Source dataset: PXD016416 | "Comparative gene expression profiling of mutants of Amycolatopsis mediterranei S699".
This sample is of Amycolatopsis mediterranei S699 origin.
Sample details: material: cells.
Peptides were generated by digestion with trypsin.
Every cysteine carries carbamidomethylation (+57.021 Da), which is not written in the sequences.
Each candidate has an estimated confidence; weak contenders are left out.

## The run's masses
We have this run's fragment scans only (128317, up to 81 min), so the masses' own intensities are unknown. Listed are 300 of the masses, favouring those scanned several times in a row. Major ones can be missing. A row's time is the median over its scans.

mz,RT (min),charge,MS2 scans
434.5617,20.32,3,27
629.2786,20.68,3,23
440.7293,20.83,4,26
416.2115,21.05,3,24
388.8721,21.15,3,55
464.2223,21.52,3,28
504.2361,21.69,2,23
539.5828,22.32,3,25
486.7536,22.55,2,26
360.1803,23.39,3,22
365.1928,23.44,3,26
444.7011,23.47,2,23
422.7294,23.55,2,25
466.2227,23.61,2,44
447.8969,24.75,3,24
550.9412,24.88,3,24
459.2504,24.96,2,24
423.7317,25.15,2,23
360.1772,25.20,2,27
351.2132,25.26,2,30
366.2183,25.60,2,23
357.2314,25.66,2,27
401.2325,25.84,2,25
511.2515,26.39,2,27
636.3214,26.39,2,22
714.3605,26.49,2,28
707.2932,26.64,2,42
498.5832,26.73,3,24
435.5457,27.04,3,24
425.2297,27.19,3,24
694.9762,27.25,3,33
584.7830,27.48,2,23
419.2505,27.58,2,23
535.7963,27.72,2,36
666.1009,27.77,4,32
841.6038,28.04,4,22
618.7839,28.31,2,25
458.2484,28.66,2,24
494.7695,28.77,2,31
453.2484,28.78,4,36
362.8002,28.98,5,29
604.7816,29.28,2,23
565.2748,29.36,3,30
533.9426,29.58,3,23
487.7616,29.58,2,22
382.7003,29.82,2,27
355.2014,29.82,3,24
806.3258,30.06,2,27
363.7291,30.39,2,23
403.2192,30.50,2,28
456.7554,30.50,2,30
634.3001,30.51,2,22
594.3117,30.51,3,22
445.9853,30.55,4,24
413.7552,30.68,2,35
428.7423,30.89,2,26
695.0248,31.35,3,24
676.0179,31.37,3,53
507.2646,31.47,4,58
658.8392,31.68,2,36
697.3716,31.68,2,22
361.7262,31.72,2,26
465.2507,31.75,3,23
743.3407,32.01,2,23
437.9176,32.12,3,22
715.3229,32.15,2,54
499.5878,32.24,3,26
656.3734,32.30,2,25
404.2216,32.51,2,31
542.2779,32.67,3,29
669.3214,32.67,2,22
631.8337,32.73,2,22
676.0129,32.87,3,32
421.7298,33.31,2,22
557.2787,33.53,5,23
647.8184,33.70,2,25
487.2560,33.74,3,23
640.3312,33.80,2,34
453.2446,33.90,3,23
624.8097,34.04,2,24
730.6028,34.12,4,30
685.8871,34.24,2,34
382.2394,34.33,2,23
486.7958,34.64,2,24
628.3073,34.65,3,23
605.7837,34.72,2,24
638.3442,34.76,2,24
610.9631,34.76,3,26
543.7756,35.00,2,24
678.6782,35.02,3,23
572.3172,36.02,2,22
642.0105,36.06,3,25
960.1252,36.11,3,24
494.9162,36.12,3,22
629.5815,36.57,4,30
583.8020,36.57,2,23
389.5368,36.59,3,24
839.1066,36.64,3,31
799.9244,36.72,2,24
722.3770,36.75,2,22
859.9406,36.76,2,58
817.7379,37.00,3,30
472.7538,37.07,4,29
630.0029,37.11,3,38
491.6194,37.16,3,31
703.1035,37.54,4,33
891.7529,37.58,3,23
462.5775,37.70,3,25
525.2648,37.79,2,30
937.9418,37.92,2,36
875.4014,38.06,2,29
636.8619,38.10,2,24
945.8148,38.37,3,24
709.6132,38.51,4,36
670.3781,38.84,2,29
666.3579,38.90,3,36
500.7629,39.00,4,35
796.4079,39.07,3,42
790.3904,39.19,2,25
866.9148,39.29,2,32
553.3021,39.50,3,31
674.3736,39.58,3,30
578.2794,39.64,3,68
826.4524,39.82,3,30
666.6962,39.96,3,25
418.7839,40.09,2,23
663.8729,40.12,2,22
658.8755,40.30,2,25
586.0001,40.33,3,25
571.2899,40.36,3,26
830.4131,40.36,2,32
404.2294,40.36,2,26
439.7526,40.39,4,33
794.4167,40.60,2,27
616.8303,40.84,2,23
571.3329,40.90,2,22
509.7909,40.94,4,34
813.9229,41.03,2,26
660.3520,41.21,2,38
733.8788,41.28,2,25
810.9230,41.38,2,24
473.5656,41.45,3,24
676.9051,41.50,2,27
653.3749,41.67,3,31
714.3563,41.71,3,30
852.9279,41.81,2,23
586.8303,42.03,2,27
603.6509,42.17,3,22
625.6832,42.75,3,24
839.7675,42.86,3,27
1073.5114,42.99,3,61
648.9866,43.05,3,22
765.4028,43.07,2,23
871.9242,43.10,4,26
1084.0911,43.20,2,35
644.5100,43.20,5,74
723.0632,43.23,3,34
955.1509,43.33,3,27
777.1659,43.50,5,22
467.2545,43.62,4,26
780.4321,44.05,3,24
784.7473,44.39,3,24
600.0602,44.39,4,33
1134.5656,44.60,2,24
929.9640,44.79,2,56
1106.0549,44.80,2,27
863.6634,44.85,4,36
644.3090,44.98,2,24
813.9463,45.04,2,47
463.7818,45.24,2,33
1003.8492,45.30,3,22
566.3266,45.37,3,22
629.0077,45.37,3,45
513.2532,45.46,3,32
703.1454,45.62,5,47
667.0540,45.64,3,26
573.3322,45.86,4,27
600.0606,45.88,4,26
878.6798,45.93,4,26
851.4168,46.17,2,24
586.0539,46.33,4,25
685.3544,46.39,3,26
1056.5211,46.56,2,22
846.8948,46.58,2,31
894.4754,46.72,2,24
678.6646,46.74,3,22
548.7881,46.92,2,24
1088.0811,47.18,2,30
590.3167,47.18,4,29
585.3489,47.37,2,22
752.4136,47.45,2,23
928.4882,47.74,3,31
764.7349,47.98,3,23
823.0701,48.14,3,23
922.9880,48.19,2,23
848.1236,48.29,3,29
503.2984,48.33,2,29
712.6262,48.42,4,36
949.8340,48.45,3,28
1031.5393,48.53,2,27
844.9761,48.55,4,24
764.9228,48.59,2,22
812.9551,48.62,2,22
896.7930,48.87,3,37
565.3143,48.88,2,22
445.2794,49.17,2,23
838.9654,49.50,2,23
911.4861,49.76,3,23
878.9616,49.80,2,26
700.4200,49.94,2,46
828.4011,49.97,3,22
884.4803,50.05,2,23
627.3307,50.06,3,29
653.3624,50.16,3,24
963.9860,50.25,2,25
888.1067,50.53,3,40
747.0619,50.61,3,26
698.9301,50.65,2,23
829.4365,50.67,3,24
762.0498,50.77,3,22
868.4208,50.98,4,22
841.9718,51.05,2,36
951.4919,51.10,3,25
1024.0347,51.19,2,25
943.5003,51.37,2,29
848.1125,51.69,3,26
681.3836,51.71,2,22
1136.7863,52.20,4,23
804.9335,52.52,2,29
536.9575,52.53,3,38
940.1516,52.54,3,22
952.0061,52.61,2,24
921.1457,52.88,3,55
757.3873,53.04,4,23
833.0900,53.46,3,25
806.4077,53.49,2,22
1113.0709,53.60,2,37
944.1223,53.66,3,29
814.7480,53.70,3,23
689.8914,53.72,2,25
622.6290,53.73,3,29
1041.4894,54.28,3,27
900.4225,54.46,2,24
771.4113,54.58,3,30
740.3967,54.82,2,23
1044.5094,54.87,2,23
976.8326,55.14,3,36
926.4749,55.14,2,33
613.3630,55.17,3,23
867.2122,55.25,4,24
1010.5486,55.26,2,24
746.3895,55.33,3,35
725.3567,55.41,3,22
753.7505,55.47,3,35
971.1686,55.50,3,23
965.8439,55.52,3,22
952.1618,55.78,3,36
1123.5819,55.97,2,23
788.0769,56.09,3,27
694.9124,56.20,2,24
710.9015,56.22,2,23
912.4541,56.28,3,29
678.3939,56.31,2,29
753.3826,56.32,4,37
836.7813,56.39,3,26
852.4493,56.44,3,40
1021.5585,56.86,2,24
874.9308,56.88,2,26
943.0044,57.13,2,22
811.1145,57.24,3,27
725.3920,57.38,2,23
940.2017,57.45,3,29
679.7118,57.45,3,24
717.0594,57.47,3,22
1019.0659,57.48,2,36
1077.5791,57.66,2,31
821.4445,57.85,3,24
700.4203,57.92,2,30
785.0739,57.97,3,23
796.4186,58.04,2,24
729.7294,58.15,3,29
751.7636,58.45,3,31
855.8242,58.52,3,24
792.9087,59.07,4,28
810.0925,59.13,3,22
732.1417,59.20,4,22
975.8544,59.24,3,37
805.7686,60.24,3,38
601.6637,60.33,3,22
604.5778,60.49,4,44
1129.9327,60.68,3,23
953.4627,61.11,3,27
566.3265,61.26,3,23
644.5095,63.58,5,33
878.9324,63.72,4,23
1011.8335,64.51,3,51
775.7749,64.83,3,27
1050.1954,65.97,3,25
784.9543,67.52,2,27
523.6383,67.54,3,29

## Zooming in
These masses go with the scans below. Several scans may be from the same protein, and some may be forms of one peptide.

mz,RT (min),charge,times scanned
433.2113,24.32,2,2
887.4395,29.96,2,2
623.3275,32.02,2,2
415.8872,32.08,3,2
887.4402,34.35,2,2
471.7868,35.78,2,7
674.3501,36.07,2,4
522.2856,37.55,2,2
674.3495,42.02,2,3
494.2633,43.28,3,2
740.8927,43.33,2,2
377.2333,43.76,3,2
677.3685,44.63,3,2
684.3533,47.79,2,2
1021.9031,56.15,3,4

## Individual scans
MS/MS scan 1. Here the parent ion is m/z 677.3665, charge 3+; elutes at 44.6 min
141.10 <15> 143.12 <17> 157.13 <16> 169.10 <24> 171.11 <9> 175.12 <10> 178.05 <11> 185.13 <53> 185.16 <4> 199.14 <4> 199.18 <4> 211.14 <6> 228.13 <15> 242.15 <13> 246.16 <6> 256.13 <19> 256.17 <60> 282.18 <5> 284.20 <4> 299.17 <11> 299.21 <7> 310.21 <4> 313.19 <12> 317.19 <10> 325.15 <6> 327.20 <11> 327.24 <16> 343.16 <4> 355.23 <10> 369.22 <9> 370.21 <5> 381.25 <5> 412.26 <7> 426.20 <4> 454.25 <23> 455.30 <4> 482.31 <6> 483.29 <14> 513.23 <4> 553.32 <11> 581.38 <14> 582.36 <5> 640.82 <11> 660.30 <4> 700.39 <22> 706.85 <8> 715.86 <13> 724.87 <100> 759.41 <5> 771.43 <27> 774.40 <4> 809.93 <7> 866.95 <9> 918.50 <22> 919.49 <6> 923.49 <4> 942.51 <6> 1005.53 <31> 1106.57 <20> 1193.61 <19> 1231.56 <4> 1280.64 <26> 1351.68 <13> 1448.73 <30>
Best match: LAAVAGVPASSTSFAFVHAAR
Match confidence: 0.98
From: Arylmalonate decarboxylase (RAM_40460, A0A9R0UD37)
Peak assignments: int PA-28 141.10 | int AV-28 143.12 | a2 157.13 | int PA 169.10 | int AV 171.11 | y1 175.12 | b2 185.13 | int VAG 228.13 | int AAV 242.15 | y2 246.16 | int PAS 256.13 | b3 256.17 | int AVAG 299.17 | int AAVA 313.19 | y3 317.19 | int VAGV 327.20 | a4 327.24 | int PASS 343.16 | b4 355.23 | y4 454.25 | a6 455.30 | b6 483.29 | y5 553.32 | b7 582.36 | y12^2 640.82 | y6 700.39 | y14-18^2 715.86 | y14^2 724.87 | y7 771.43 | y15^2 774.40 | y8 918.50 | b20-18^2 919.49 | y19^2 923.49 | y9 1005.53 | y10 1106.57 | y11 1193.61 | y12 1280.64 | y13 1351.68 | y14 1448.73

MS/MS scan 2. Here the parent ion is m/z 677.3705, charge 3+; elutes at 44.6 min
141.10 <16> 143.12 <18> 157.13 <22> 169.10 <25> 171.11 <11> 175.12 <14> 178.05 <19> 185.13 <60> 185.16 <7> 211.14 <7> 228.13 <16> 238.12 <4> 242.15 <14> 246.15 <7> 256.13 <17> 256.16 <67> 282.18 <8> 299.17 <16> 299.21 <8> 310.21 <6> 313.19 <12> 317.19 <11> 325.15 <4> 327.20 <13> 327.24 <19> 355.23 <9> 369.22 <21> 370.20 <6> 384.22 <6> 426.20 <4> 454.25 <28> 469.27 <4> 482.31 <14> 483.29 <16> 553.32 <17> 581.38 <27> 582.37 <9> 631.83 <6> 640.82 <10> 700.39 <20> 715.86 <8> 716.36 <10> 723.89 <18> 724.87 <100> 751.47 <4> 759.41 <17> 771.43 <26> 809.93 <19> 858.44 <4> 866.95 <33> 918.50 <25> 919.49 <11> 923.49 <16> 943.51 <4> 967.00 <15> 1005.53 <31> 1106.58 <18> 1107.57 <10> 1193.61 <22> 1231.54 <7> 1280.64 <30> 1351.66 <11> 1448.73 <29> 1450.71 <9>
The same precursor as scan 1 and at about the same time. Recurring here: that scan's y10, y11, y12, y12^2, y13, y14, y14^2 and y19^2.
Best match: LAAVAGVPASSTSFAFVHAAR
Match confidence: 0.90
From: Arylmalonate decarboxylase (RAM_40460, A0A9R0UD37)
Peak assignments: int PA-28 141.10 | int AV-28 143.12 | a2 157.13 | int PA 169.10 | int AV 171.11 | y1 175.12 | b2 185.13 | int VAG 228.13 | int PAS-18 238.12 | int AAV 242.15 | y2 246.15 | int PAS 256.13 | b3 256.16 | int AVAG 299.17 | int AAVA 313.19 | y3 317.19 | int VAGV 327.20 | a4 327.24 | b4 355.23 | y4 454.25 | b6 483.29 | y5 553.32 | y12-18^2 631.83 | y12^2 640.82 | y6 700.39 | y14-18^2 715.86 | y14-17^2 716.36 | y14^2 724.87 | y7 771.43 | y8 918.50 | b20-18^2 919.49 | y19^2 923.49 | y9 1005.53 | y10 1106.58 | y11 1193.61 | y12 1280.64 | y13 1351.66 | y14 1448.73

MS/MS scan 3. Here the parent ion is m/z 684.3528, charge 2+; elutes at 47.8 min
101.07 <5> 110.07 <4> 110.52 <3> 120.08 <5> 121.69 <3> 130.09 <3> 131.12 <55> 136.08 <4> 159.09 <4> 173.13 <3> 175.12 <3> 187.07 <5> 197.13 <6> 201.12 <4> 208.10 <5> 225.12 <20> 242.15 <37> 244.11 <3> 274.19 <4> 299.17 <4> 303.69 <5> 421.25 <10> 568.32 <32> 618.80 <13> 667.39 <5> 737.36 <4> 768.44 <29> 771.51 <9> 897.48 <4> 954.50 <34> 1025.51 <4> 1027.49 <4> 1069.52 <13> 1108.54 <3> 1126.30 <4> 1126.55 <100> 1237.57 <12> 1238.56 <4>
Best match: LQGDGETVFFRV
Match confidence: 0.99
From: Protocatechuate 3,4-dioxygenase, alpha subunit (RAM_09445, A0A9R0U782)
Peak assignments: immonium Q 101.07 | immonium F 120.08 | int TV-28 173.13 | int GE 187.07 | int TV 201.12 | b2-17 225.12 | b2 242.15 | y2 274.19 | b3 299.17 | y3 421.25 | y4 568.32 | y11-18^2 618.80 | y5 667.39 | y6 768.44 | y7 897.48 | y8 954.50 | y9 1069.52 | y10-18 1108.54 | y10 1126.55 | y11-17 1237.57

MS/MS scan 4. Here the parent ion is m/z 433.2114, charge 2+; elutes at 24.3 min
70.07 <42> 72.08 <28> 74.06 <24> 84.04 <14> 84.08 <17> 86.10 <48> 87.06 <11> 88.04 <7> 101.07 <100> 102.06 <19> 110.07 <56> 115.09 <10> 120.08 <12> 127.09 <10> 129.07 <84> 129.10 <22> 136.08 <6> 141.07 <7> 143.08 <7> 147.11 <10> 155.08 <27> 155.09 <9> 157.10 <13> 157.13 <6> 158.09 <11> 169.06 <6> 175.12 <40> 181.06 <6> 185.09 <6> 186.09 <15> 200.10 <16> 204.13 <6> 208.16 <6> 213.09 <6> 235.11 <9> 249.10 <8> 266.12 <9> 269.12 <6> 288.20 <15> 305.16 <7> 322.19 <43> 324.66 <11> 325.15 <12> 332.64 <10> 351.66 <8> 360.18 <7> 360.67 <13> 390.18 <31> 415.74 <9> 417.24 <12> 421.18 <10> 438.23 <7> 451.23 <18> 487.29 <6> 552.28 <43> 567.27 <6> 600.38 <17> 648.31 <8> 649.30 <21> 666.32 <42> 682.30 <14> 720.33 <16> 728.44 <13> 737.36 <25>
Best match: GAANTEFR
Match confidence: 0.99
From: Protocatechuate 3,4-dioxygenase, alpha subunit (RAM_09445, A0A9R0U782)
Peak assignments: immonium T 74.06 | immonium E-18 84.04 | immonium N 87.06 | a2 101.07 | immonium E 102.06 | int AA-28 115.09 | immonium F 120.08 | b2 129.07 | int AA 143.08 | y1-17 158.09 | y1 175.12 | int AN 186.09 | b3 200.10 | y2-17 305.16 | y2 322.19 | y5-18^2 324.66 | y5-17^2 325.15 | y6-18^2 360.18 | y6-17^2 360.67 | y3 451.23 | y4 552.28 | y5-18 648.31 | y5-17 649.30 | y5 666.32 | y6-17 720.33 | y6 737.36

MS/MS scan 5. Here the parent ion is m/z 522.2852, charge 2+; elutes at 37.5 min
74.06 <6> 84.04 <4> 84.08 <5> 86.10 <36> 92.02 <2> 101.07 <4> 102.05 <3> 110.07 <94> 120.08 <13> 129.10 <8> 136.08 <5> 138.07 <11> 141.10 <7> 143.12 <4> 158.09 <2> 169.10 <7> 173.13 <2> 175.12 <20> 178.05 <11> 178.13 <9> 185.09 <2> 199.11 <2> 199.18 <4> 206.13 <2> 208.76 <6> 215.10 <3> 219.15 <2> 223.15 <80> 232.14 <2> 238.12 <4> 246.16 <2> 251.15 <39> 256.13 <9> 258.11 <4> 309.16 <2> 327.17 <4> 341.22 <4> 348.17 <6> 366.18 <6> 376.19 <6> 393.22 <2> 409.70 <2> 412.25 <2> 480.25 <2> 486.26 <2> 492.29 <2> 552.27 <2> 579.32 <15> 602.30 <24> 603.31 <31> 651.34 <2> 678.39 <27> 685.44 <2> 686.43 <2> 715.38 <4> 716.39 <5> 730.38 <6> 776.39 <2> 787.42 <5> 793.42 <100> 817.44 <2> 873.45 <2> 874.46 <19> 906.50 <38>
Best match: HIDVSVFAR
Match confidence: 0.99
From: Protocatechuate 3,4-dioxygenase, alpha subunit (RAM_09445, A0A9R0U782)
Peak assignments: immonium L/I 86.10 | immonium H 110.07 | immonium F 120.08 | y1-17 158.09 | y1 175.12 | int DV 215.10 | a2 223.15 | y2 246.16 | b2 251.15 | b3-18 348.17 | b3 366.18 | y3-17 376.19 | y3 393.22 | y4 492.29 | b5 552.27 | y5 579.32 | b6 651.34 | y6 678.39 | y7-17 776.39 | y7 793.42 | y8 906.50
Likely interfering peptide: APSALPGWSR [z=2] - b2 169.10 | b3 256.13 | b4 327.17 | y5 602.30 | y6 715.38 | y8 873.45

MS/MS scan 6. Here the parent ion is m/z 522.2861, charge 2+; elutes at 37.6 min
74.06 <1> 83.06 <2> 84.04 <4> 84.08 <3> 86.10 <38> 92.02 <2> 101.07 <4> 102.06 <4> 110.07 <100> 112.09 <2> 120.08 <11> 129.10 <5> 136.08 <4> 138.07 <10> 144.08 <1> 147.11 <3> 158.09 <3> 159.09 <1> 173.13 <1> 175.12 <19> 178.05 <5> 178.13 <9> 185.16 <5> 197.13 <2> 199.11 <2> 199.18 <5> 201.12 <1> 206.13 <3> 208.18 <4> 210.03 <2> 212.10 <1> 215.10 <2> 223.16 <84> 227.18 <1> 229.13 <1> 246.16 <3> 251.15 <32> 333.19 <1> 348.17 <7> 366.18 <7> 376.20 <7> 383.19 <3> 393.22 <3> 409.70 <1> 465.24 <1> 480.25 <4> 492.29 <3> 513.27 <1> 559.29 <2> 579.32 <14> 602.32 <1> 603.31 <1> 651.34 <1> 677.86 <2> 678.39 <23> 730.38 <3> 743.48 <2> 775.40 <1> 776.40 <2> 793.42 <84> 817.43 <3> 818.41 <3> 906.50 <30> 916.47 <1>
Same precursor as scan 5 and at about the same time. The peaks in common include that scan's y1, y2, y3, y4, y5, y6, y7 and y8.
Best match: HIDVSVFAR
Match confidence: 0.99
From: Protocatechuate 3,4-dioxygenase, alpha subunit (RAM_09445, A0A9R0U782)
Peak assignments: immonium L/I 86.10 | immonium H 110.07 | immonium R-17 112.09 | immonium F 120.08 | y1-17 158.09 | y1 175.12 | int DV 215.10 | a2 223.16 | y2-17 229.13 | y2 246.16 | b2 251.15 | b3-18 348.17 | b3 366.18 | y3-17 376.20 | y3 393.22 | b4 465.24 | y4 492.29 | parent-18^2 513.27 | y5 579.32 | b6 651.34 | y6 678.39 | y7-17 776.40 | y7 793.42 | y8 906.50

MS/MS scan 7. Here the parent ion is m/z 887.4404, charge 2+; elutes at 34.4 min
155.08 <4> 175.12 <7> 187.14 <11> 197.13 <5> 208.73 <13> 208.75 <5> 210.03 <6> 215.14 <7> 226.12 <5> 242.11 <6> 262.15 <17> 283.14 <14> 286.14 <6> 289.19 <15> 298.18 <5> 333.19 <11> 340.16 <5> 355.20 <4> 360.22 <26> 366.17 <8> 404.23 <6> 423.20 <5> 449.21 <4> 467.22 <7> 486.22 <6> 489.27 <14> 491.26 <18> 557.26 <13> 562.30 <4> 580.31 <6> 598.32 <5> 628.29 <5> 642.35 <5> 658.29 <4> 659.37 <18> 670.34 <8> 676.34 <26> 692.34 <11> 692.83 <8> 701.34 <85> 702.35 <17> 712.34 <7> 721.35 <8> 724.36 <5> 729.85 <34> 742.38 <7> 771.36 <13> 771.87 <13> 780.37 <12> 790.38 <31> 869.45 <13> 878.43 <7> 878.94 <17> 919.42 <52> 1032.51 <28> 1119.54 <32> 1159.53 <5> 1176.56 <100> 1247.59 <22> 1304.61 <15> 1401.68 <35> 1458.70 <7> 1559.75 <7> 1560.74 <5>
Best match: ITTGPGAGSIENGQSAASR
Match confidence: 0.99
From: PPE family domain-containing protein (RAM_47700, A0A9R0PC49)
Peak assignments: int GP 155.08 | y1 175.12 | a2 187.14 | b2-18 197.13 | b2 215.14 | int PGA 226.12 | y2 262.15 | int GPGA 283.14 | b3-18 298.18 | y3 333.19 | b4-18 355.20 | y4 404.23 | y5 491.26 | b7-18 580.31 | b7 598.32 | y7 676.34 | y15-18^2 692.34 | y15-17^2 692.83 | y15^2 701.34 | y16-17^2 721.35 | b9-18 724.36 | y16^2 729.85 | b9 742.38 | y17-18^2 771.36 | y17-17^2 771.87 | y17^2 780.37 | y8 790.38 | parent-18^2 878.43 | parent-17^2 878.94 | y9 919.42 | y10 1032.51 | y11 1119.54 | y12-17 1159.53 | y12 1176.56 | y13 1247.59 | y14 1304.61 | y15 1401.68 | y16 1458.70 | y17 1559.75

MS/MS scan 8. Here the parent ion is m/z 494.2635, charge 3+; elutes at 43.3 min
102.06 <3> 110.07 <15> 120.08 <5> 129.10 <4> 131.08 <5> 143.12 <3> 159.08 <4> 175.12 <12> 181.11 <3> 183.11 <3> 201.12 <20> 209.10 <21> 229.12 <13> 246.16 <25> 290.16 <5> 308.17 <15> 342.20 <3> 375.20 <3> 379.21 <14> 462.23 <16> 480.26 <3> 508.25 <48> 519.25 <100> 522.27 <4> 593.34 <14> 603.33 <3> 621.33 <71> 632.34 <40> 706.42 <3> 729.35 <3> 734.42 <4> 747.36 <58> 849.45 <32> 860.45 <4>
Best match: HAVAELLDLGSEAR
Match confidence: 0.99
From: Arylmalonate decarboxylase (RAM_40460, A0A9R0UD37)
Peak assignments: immonium E 102.06 | immonium H 110.07 | y1 175.12 | a2 181.11 | int LD-28 201.12 | b2 209.10 | int LD 229.12 | y2 246.16 | b3-18 290.16 | b3 308.17 | int LLD 342.20 | y3 375.20 | b4 379.21 | y4 462.23 | a5 480.26 | b5 508.25 | y5 519.25 | a6 593.34 | b6-18 603.33 | b6 621.33 | y6 632.34 | y7-18 729.35 | b7 734.42 | y7 747.36 | b8 849.45 | y8 860.45

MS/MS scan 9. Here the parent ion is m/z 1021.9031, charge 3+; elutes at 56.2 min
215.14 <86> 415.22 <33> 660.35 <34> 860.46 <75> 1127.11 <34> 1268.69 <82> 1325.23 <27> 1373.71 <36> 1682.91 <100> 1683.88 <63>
Best match: TLAEINAVEAALGKPVLTANQVTVWEGLR
Match confidence: 0.90
From: Arylmalonate decarboxylase (RAM_40460, A0A9R0UD37)
Peak assignments: b2 215.14 | b4 415.22 | y5 660.35 | y7 860.46 | y24^2 1268.69 | y25^2 1325.23 | y12 1373.71 | y15 1682.91

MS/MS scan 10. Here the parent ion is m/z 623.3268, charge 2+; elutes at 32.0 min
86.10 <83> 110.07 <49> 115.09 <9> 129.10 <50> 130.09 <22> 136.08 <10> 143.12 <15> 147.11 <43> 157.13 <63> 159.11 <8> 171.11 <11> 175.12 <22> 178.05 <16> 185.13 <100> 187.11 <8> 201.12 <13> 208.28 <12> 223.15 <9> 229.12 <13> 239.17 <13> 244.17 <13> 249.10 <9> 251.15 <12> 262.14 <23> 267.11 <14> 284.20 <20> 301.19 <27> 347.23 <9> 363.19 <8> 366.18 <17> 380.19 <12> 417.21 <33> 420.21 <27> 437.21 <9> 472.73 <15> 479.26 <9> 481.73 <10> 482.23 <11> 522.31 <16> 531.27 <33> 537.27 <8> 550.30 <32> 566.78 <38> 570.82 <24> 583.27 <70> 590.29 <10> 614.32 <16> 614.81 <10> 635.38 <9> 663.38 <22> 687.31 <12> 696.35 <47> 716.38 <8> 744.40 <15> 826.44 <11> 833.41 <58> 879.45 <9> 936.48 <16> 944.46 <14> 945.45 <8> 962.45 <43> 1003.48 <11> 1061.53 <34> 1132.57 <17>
Best match: LAVEHIYGTDK
Match confidence: 0.99
From: Arylmalonate decarboxylase (RAM_40460, A0A9R0UD37)
Peak assignments: immonium L/I 86.10 | immonium H 110.07 | y1-18 129.10 | y1-17 130.09 | immonium Y 136.08 | int AV-28 143.12 | y1 147.11 | a2 157.13 | int AV 171.11 | b2 185.13 | int VE-28 201.12 | int HI-28 223.15 | int VE 229.12 | int EH-18 249.10 | int HI 251.15 | y2 262.14 | int EH 267.11 | b3 284.20 | y3 363.19 | int VEH 366.18 | int EHI 380.19 | y7^2 417.21 | y4 420.21 | int AVEH 437.21 | y8-18^2 472.73 | int VEHI 479.26 | y8^2 481.73 | y8^2 isotope 482.23 | y9^2 531.27 | b5 550.30 | y10^2 566.78 | y5 583.27 | parent-18^2 614.32 | parent-17^2 614.81 | a6 635.38 | b6 663.38 | y6 696.35 | b7 826.44 | y7 833.41 | y8 962.45 | y9 1061.53 | y10 1132.57

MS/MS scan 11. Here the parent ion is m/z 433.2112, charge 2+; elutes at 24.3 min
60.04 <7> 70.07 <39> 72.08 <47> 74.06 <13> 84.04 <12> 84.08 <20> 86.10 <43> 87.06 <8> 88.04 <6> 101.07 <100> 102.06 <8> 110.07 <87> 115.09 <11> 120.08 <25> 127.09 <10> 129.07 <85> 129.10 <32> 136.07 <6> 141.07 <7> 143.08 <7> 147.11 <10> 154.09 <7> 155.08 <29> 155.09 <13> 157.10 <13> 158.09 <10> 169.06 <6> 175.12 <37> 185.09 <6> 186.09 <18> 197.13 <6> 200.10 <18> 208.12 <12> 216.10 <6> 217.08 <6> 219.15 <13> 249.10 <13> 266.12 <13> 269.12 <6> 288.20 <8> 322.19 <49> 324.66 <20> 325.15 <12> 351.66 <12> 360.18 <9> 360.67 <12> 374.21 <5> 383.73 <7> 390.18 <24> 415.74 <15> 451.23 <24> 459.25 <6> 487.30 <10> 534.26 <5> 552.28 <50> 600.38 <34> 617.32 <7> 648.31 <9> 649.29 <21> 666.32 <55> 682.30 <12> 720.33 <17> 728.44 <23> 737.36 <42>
Same precursor as scan 4 and at about the same time. The peaks in common include that scan's b2, b3, y1, y2, y3, y4, y5 and y6.
Best match: GAANTEFR
Match confidence: 0.99
From: Protocatechuate 3,4-dioxygenase, alpha subunit (RAM_09445, A0A9R0U782)
Peak assignments: immonium T 74.06 | immonium E-18 84.04 | immonium N 87.06 | a2 101.07 | immonium E 102.06 | int AA-28 115.09 | immonium F 120.08 | b2 129.07 | int AA 143.08 | y1-17 158.09 | y1 175.12 | int AN 186.09 | b3 200.10 | int NT 216.10 | y2 322.19 | y5-18^2 324.66 | y5-17^2 325.15 | y6-18^2 360.18 | y6-17^2 360.67 | y3 451.23 | y4-18 534.26 | y4 552.28 | y5-18 648.31 | y5-17 649.29 | y5 666.32 | y6-17 720.33 | y6 737.36

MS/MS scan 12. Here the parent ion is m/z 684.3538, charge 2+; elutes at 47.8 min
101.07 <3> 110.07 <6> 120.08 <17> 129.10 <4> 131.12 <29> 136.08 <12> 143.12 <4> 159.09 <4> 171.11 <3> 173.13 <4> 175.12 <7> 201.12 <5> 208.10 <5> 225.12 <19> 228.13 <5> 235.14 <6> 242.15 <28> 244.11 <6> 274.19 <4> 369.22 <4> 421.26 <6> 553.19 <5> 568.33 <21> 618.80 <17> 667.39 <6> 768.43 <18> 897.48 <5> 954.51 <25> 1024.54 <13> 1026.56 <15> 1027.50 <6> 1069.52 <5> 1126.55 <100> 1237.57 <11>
The same precursor as scan 3 and at about the same time. The peaks in common include that scan's b2, y2, y3, y4, y5, y7, y8 and y10.
Best match: LQGDGETVFFRV
Match confidence: 0.99
From: Protocatechuate 3,4-dioxygenase, alpha subunit (RAM_09445, A0A9R0U782)
Peak assignments: immonium Q 101.07 | immonium F 120.08 | int TV-28 173.13 | int TV 201.12 | b2-17 225.12 | b2 242.15 | y2 274.19 | y3 421.26 | y4 568.33 | y11-18^2 618.80 | y5 667.39 | y7 897.48 | y8 954.51 | y10 1126.55 | y11-17 1237.57

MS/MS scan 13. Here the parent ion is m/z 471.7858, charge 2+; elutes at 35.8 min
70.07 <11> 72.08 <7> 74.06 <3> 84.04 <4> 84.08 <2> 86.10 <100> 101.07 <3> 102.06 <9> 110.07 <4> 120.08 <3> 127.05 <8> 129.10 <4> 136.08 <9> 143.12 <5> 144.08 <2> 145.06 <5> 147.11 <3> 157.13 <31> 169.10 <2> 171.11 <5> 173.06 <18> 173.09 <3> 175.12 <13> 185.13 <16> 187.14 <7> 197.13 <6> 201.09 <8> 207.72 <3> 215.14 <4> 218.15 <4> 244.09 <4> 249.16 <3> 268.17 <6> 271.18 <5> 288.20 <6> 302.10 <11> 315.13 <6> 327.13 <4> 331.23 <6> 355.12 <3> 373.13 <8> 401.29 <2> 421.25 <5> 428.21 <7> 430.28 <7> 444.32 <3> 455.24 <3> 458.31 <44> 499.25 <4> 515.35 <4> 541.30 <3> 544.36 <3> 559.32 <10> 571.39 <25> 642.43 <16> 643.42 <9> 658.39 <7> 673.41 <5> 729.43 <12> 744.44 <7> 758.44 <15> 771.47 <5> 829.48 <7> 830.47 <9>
Best match: LADGAALLAK
Match confidence: 0.99
From: Arylmalonate decarboxylase (RAM_40460, A0A9R0UD37)
Peak assignments: immonium K-17 84.08 | immonium L/I 86.10 | y1-18 129.10 | y1 147.11 | a2 157.13 | b2 185.13 | y2 218.15 | int ADG 244.09 | int ADGA 315.13 | y3 331.23 | b5 428.21 | y4 444.32 | b6 499.25 | y5 515.35 | y7 643.42 | y8 758.44 | y9 829.48
Likely interfering peptide: GDEAIGIIR [z=2] - b2 173.06 | y1 175.12 | y2 288.20 | b3 302.10 | b4 373.13 | y3 401.29 | y4 458.31 | y5 571.39 | y6 642.43 | y7 771.47

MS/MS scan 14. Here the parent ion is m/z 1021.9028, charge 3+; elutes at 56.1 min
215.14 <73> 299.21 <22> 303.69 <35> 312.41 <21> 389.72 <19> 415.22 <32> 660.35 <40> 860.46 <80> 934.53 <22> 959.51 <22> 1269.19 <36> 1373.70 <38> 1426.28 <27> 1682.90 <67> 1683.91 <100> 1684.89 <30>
Same precursor as scan 9 and at about the same time. The peaks in common include scan 9's b2, b4, y5, y7, y12 and y15.
Best match: TLAEINAVEAALGKPVLTANQVTVWEGLR
Match confidence: 0.90
From: Arylmalonate decarboxylase (RAM_40460, A0A9R0UD37)
Peak assignments: b2 215.14 | int LGK 299.21 | b4 415.22 | y5 660.35 | y7 860.46 | y17^2 934.53 | y12 1373.70 | y15 1682.90 | y15 isotope 1683.91

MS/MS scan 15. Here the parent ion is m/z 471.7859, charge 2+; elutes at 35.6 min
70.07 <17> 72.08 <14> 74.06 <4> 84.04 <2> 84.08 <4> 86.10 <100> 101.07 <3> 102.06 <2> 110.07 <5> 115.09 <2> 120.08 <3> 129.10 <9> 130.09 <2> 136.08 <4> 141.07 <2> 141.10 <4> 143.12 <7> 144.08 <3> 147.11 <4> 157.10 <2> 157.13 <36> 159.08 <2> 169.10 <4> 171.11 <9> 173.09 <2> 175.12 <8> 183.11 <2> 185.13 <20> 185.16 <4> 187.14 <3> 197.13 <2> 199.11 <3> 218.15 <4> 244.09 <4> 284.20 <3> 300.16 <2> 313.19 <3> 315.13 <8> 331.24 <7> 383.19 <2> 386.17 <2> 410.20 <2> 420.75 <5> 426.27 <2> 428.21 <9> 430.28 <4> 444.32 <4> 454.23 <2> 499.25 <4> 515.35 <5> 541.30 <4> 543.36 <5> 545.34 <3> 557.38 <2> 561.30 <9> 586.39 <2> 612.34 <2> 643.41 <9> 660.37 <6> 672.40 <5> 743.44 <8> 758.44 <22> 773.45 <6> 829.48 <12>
Same precursor as scan 13 and at about the same time. The peaks in common include scan 13's y1, y2, y3, y4, y5, y7, y8 and y9.
Best match: LADGAALLAK
Match confidence: 0.99
From: Arylmalonate decarboxylase (RAM_40460, A0A9R0UD37)
Peak assignments: immonium K-17 84.08 | immonium L/I 86.10 | y1-18 129.10 | y1-17 130.09 | y1 147.11 | a2 157.13 | b2 185.13 | y2 218.15 | int ADG 244.09 | b3 300.16 | int GAAL 313.19 | int ADGA 315.13 | y3 331.24 | b5-18 410.20 | b5 428.21 | y4 444.32 | b6 499.25 | y5 515.35 | y6 586.39 | b7 612.34 | y7 643.41 | y8 758.44 | y9 829.48
Likely interfering peptide: TPAELAALR [z=2] - y1 175.12 | b2 199.11 | y4 430.28 | y5 543.36 | y6 672.40 | y7 743.44

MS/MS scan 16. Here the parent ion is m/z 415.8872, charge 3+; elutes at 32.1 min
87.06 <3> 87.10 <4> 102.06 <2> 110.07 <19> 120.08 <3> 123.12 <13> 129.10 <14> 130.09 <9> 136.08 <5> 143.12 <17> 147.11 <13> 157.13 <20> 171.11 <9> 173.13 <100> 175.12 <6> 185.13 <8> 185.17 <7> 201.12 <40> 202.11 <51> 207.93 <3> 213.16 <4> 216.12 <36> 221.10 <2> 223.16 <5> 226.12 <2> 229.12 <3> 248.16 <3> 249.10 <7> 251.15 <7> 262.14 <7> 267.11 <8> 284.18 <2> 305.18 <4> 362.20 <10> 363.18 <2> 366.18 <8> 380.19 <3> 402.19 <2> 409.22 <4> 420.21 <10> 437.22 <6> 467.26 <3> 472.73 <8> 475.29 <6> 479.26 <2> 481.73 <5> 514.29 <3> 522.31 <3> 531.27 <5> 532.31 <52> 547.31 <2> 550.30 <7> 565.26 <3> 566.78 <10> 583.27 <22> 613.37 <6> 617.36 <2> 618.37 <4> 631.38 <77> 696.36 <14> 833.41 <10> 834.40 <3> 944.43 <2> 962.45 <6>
Same neutral mass as scan 10, at another charge and at about the same time. Shared peaks include scan 10's y4, y5, y6, y7, y8, y8^2, y9^2 and y10^2.
Best match: LAVEHIYGTDK
Match confidence: 0.99
From: Arylmalonate decarboxylase (RAM_40460, A0A9R0UD37)
Peak assignments: immonium E 102.06 | immonium H 110.07 | y1-18 129.10 | y1-17 130.09 | immonium Y 136.08 | y1 147.11 | a2 157.13 | b2 185.13 | y2 262.14 | y3 363.18 | int VEH 366.18 | int EHI 380.19 | y4-18 402.19 | y4 420.21 | y8-18^2 472.73 | int VEHI 479.26 | y8^2 481.73 | y9^2 531.27 | b5 550.30 | y5-18 565.26 | y10^2 566.78 | y5 583.27 | y6 696.36 | y7 833.41 | y8 962.45
Likely interfering peptide: SLVGLGGTK [z=2] - b2 201.12 | y2 248.16 | y3 305.18 | y4 362.20 | y5 475.29 | y6 532.31 | y7 631.38

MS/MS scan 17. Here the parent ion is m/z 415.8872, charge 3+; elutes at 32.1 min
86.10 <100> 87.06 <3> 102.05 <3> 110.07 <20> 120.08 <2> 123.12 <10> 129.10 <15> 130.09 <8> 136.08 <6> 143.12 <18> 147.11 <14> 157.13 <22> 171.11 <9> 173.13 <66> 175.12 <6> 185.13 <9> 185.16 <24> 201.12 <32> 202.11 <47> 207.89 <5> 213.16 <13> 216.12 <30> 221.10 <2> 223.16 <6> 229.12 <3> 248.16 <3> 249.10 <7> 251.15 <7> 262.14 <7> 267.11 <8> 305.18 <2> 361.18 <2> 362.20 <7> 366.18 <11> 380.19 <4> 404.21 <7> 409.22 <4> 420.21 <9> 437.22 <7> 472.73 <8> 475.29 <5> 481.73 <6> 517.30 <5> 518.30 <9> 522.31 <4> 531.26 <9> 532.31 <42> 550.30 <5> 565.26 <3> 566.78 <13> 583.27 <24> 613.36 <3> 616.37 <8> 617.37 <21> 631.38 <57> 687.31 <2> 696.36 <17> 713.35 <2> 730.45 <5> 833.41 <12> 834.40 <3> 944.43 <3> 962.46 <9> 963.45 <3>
The same precursor as scan 16 and at about the same time. The peaks in common include that scan's y4, y5, y6, y7, y8, y8^2, y9^2 and y10^2.
Best match: LAVEHIYGTDK
Match confidence: 0.99
From: Arylmalonate decarboxylase (RAM_40460, A0A9R0UD37)
Peak assignments: immonium L/I 86.10 | immonium E 102.05 | immonium H 110.07 | y1-18 129.10 | y1-17 130.09 | immonium Y 136.08 | y1 147.11 | a2 157.13 | b2 185.13 | y2 262.14 | int VEH 366.18 | int EHI 380.19 | y4 420.21 | y8-18^2 472.73 | y8^2 481.73 | a5 522.31 | y9^2 531.26 | b5 550.30 | y5-18 565.26 | y10^2 566.78 | y5 583.27 | y6 696.36 | y7 833.41 | y8 962.46
Likely interfering peptide: SLVGLGGTK [z=2] - b2 201.12 | y2 248.16 | y3 305.18 | y4 362.20 | y5 475.29 | y6 532.31 | y7 631.38

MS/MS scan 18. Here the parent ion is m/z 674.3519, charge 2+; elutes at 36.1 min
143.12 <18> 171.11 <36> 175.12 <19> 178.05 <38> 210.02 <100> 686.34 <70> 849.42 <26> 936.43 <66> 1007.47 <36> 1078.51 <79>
Best match: VAVAASYPDDIAR
Match confidence: 0.99
From: Arylmalonate decarboxylase (RAM_40460, A0A9R0UD37)
Peak assignments: a2 143.12 | b2 171.11 | y1 175.12 | y6 686.34 | y8 936.43 | y9 1007.47 | y10 1078.51

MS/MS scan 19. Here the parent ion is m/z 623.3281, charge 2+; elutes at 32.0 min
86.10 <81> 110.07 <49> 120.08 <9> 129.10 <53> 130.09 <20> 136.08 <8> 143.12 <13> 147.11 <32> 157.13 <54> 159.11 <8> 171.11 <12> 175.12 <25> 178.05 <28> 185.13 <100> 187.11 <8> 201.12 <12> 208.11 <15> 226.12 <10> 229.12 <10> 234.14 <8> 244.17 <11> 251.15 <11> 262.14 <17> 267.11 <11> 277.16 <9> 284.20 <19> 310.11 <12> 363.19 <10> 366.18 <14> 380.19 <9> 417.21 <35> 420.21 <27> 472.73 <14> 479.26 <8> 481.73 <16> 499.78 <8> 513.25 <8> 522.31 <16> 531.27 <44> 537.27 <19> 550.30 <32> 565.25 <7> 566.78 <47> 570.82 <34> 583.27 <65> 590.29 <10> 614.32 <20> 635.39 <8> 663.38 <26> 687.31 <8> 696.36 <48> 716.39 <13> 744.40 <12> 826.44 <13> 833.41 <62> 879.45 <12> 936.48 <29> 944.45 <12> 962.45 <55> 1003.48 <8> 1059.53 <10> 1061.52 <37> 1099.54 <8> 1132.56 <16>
The same neutral mass as scan 16, at another charge and at about the same time. Shared peaks include that scan's y4, y5, y6, y7, y8, y8^2, y9^2 and y10^2.
Best match: LAVEHIYGTDK
Match confidence: 0.99
From: Arylmalonate decarboxylase (RAM_40460, A0A9R0UD37)
Peak assignments: immonium L/I 86.10 | immonium H 110.07 | y1-18 129.10 | y1-17 130.09 | immonium Y 136.08 | int AV-28 143.12 | y1 147.11 | a2 157.13 | int AV 171.11 | b2 185.13 | int VE-28 201.12 | int VE 229.12 | int HI 251.15 | y2 262.14 | int EH 267.11 | int IY 277.16 | b3 284.20 | y3 363.19 | int EHI 380.19 | y7^2 417.21 | y4 420.21 | y8-18^2 472.73 | int VEHI 479.26 | y8^2 481.73 | y9^2 531.27 | b5 550.30 | y10^2 566.78 | y5 583.27 | parent-18^2 614.32 | a6 635.39 | b6 663.38 | y6 696.36 | b7 826.44 | y7 833.41 | y8-18 944.45 | y8 962.45 | y9 1061.52 | b10 1099.54 | y10 1132.56

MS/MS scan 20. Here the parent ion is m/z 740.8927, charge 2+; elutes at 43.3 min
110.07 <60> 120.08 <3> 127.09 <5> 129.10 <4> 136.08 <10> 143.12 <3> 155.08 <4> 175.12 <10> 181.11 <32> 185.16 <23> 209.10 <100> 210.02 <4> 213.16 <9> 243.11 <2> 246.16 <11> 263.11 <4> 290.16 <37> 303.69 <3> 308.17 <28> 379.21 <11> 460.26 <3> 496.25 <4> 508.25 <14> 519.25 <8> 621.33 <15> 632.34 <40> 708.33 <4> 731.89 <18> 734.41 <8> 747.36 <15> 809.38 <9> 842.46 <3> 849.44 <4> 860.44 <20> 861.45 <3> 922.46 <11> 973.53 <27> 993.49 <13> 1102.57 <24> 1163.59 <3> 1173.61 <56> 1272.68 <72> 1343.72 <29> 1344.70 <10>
The same neutral mass as scan 8, in a different charge state and at about the same time. The peaks in common include scan 8's b7, b8, y1, y2, y5, y6, y7 and y8.
Best match: HAVAELLDLGSEAR
Match confidence: 0.99
From: Arylmalonate decarboxylase (RAM_40460, A0A9R0UD37)
Peak assignments: immonium H 110.07 | y1 175.12 | a2 181.11 | b2 209.10 | y2 246.16 | b3-18 290.16 | b3 308.17 | b4 379.21 | b5 508.25 | y5 519.25 | b6 621.33 | y6 632.34 | parent-18^2 731.89 | b7 734.41 | y7 747.36 | b8 849.44 | y8 860.44 | y9 973.53 | y10 1102.57 | y11 1173.61 | y12 1272.68 | y13 1343.72

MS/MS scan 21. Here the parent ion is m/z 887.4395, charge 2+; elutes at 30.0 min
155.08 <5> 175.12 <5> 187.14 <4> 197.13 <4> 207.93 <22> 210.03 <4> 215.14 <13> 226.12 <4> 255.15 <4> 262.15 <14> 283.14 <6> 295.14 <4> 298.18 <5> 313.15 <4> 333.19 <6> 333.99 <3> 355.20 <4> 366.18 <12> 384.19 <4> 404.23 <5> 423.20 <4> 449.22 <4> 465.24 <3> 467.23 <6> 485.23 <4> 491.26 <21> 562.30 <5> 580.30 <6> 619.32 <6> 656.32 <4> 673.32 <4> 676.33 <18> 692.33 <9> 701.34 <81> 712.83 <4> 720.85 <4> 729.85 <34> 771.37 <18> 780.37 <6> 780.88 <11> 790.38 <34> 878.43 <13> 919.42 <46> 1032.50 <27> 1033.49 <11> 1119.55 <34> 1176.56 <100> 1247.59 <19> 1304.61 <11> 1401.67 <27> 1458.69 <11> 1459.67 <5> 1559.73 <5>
The same precursor as scan 7, but 4 min earlier. Recurring here: that scan's y13, y14, y15, y15^2, y16, y16^2, y17 and y17^2.
Best match: ITTGPGAGSIENGQSAASR
Match confidence: 0.99
From: PPE family domain-containing protein (RAM_47700, A0A9R0PC49)
Peak assignments: int GP 155.08 | y1 175.12 | a2 187.14 | b2-18 197.13 | b2 215.14 | int PGA 226.12 | y2 262.15 | int GPGA 283.14 | b3-18 298.18 | int TGPG 313.15 | y3 333.19 | b4-18 355.20 | y4 404.23 | y5 491.26 | b7-18 580.30 | y6 619.32 | y7 676.33 | y15-18^2 692.33 | y15^2 701.34 | y16-18^2 720.85 | y16^2 729.85 | y17-18^2 771.37 | y17^2 780.37 | y8 790.38 | parent-18^2 878.43 | y9 919.42 | y10 1032.50 | y11 1119.55 | y12 1176.56 | y13 1247.59 | y14 1304.61 | y15 1401.67 | y16 1458.69 | y17 1559.73

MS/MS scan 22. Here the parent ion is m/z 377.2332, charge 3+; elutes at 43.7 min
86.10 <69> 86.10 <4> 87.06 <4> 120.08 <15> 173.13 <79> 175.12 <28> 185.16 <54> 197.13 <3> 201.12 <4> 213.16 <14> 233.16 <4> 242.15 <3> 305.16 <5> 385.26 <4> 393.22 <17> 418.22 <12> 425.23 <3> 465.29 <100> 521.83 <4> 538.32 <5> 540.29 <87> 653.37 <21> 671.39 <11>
Best match: SLGALFRPLR
Match confidence: 0.90
From: Arylmalonate decarboxylase (RAM_40460, A0A9R0UD37)
Peak assignments: immonium L/I 86.10 | immonium F 120.08 | a2 173.13 | y1 175.12 | b2 201.12 | int LGA 242.15 | y3 385.26 | y8^2 465.29 | y9^2 521.83 | y5-17 671.39

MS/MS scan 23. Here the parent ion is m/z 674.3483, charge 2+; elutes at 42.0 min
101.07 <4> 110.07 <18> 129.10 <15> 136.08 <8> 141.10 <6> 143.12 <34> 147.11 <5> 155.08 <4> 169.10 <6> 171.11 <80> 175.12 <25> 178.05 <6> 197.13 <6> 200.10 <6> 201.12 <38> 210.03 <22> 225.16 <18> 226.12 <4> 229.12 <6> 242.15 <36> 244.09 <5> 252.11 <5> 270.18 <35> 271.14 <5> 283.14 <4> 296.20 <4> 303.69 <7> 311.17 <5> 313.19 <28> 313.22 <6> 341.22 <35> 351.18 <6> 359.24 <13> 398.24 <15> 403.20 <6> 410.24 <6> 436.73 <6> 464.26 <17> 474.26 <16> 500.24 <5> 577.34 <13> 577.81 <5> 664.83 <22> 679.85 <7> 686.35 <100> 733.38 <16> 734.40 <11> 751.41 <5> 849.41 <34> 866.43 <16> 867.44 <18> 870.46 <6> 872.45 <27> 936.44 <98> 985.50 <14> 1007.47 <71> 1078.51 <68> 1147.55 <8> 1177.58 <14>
The same precursor as scan 18, but 6 min later. Shared peaks include scan 18's b2, y1, y6, y8, y9 and y10.
Best match: VAVAASYPDDIAR
Match confidence: 0.99
From: Arylmalonate decarboxylase (RAM_40460, A0A9R0UD37)
Peak assignments: immonium Y 136.08 | a2 143.12 | b2 171.11 | y1 175.12 | int DI-28 201.12 | int DI 229.12 | int AVA 242.15 | b3 270.18 | int AVAA 313.19 | a4 313.22 | b4 341.22 | y3 359.24 | y4 474.26 | y6 686.35 | y7 849.41 | y8 936.44 | y9 1007.47 | y10 1078.51 | y11 1177.58

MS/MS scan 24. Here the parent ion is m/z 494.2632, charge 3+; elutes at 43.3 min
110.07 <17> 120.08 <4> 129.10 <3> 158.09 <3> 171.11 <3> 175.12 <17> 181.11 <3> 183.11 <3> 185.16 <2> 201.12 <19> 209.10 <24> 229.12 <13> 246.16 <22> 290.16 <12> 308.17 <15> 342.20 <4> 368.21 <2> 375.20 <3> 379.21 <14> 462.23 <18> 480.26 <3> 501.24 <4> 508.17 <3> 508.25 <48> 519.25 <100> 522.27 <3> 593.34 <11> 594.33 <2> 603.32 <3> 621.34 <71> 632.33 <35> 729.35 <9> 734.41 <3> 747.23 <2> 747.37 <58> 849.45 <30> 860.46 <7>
Same precursor as scan 8 and at about the same time. Recurring here: scan 8's b8, y1, y2, y3, y4, y5, y6 and y7.
Best match: HAVAELLDLGSEAR
Match confidence: 0.99
From: Arylmalonate decarboxylase (RAM_40460, A0A9R0UD37)
Peak assignments: immonium H 110.07 | y1-17 158.09 | int AV 171.11 | y1 175.12 | a2 181.11 | int LD-28 201.12 | b2 209.10 | int LD 229.12 | y2 246.16 | b3-18 290.16 | b3 308.17 | int LLD 342.20 | y3 375.20 | b4 379.21 | y4 462.23 | y5-18 501.24 | b5 508.25 | y5 519.25 | a6 593.34 | b6-18 603.32 | b6 621.34 | y6 632.33 | y7-18 729.35 | b7 734.41 | y7 747.37 | b8 849.45

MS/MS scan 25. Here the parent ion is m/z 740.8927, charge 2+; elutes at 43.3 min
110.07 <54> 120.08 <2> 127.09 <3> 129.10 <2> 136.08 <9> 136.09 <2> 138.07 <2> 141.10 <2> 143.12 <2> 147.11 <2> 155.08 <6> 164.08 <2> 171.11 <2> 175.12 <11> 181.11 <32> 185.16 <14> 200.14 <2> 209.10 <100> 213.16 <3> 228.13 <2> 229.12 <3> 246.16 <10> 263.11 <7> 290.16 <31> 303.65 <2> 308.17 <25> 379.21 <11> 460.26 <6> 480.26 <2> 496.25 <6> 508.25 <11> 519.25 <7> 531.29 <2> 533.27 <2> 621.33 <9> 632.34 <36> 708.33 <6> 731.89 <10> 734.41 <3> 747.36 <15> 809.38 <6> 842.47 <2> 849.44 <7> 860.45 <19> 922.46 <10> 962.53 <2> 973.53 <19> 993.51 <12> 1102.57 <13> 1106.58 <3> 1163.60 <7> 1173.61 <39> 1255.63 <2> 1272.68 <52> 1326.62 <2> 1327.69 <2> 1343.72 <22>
Same precursor as scan 20 and at about the same time. The peaks in common include scan 20's y6, y7, y8, y9, y10, y11, y12 and y13.
Best match: HAVAELLDLGSEAR
Match confidence: 0.99
From: Arylmalonate decarboxylase (RAM_40460, A0A9R0UD37)
Peak assignments: immonium H 110.07 | int AV-28 143.12 | int AV 171.11 | y1 175.12 | a2 181.11 | b2 209.10 | int LD 229.12 | y2 246.16 | b3-18 290.16 | b3 308.17 | b4 379.21 | a5 480.26 | b5 508.25 | y5 519.25 | b6 621.33 | y6 632.34 | parent-18^2 731.89 | b7 734.41 | y7 747.36 | b8 849.44 | y8 860.45 | b9 962.53 | y9 973.53 | y10 1102.57 | b11 1106.58 | y11 1173.61 | y12 1272.68 | y13 1343.72

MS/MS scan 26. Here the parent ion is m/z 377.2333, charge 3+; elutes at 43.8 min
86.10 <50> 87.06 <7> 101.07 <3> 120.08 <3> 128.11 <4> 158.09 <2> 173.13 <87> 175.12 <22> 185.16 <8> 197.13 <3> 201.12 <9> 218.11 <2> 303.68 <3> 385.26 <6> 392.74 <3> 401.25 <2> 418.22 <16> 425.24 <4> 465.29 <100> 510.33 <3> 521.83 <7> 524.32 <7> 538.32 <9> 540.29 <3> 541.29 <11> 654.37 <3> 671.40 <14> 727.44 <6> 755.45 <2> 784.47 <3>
The same precursor as scan 22 and at about the same time. The peaks in common include that scan's b2, y1, y3, y8^2 and y9^2.
Best match: SLGALFRPLR
Match confidence: 0.99
From: Arylmalonate decarboxylase (RAM_40460, A0A9R0UD37)
Peak assignments: immonium L/I 86.10 | immonium F 120.08 | y1-17 158.09 | a2 173.13 | y1 175.12 | b2 201.12 | y3 385.26 | y6-17^2 392.74 | y8^2 465.29 | y9^2 521.83 | y5-17 671.40

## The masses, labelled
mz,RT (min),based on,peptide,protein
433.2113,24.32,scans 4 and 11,GAANTEFR,"Protocatechuate 3,4-dioxygenase, alpha subunit (A0A9R0U782)"
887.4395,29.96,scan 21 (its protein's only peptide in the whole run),ITTGPGAGSIENGQSAASR,PPE family domain-containing protein (A0A9R0PC49) (rests on one peptide)
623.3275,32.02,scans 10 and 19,LAVEHIYGTDK,Arylmalonate decarboxylase (A0A9R0UD37)
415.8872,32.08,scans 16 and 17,LAVEHIYGTDK,Arylmalonate decarboxylase (A0A9R0UD37)
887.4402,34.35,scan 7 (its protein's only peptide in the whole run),ITTGPGAGSIENGQSAASR,PPE family domain-containing protein (A0A9R0PC49) (rests on one peptide)
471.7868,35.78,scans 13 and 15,LADGAALLAK,Arylmalonate decarboxylase (A0A9R0UD37)
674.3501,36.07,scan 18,VAVAASYPDDIAR,Arylmalonate decarboxylase (A0A9R0UD37)
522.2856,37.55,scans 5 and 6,HIDVSVFAR,"Protocatechuate 3,4-dioxygenase, alpha subunit (A0A9R0U782)"
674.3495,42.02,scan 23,VAVAASYPDDIAR,Arylmalonate decarboxylase (A0A9R0UD37)
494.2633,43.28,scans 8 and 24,HAVAELLDLGSEAR,Arylmalonate decarboxylase (A0A9R0UD37)
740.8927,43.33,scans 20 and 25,HAVAELLDLGSEAR,Arylmalonate decarboxylase (A0A9R0UD37)
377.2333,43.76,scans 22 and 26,SLGALFRPLR,Arylmalonate decarboxylase (A0A9R0UD37)
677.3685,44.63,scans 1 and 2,LAAVAGVPASSTSFAFVHAAR,Arylmalonate decarboxylase (A0A9R0UD37)
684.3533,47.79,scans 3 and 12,LQGDGETVFFRV,"Protocatechuate 3,4-dioxygenase, alpha subunit (A0A9R0U782)"
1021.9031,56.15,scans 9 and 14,TLAEINAVEAALGKPVLTANQVTVWEGLR,Arylmalonate decarboxylase (A0A9R0UD37)

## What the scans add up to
- Scans 1, 2, 8, 9, 10, 13, 14, 15, 16, 17, 18, 19, 20, 22, 23, 24, 25 and 26: 7 peptides of Arylmalonate decarboxylase (RAM_40460, A0A9R0UD37). These scans cover residues 36-70, 99-119, 126-138, 197-225 and 235-244 of its 247 residues.
- Scans 3, 4, 5, 6, 11 and 12: 3 peptides of Protocatechuate 3,4-dioxygenase, alpha subunit (RAM_09445, A0A9R0U782). These scans cover residues 75-82, 116-124 and 173-184 of its 184 residues.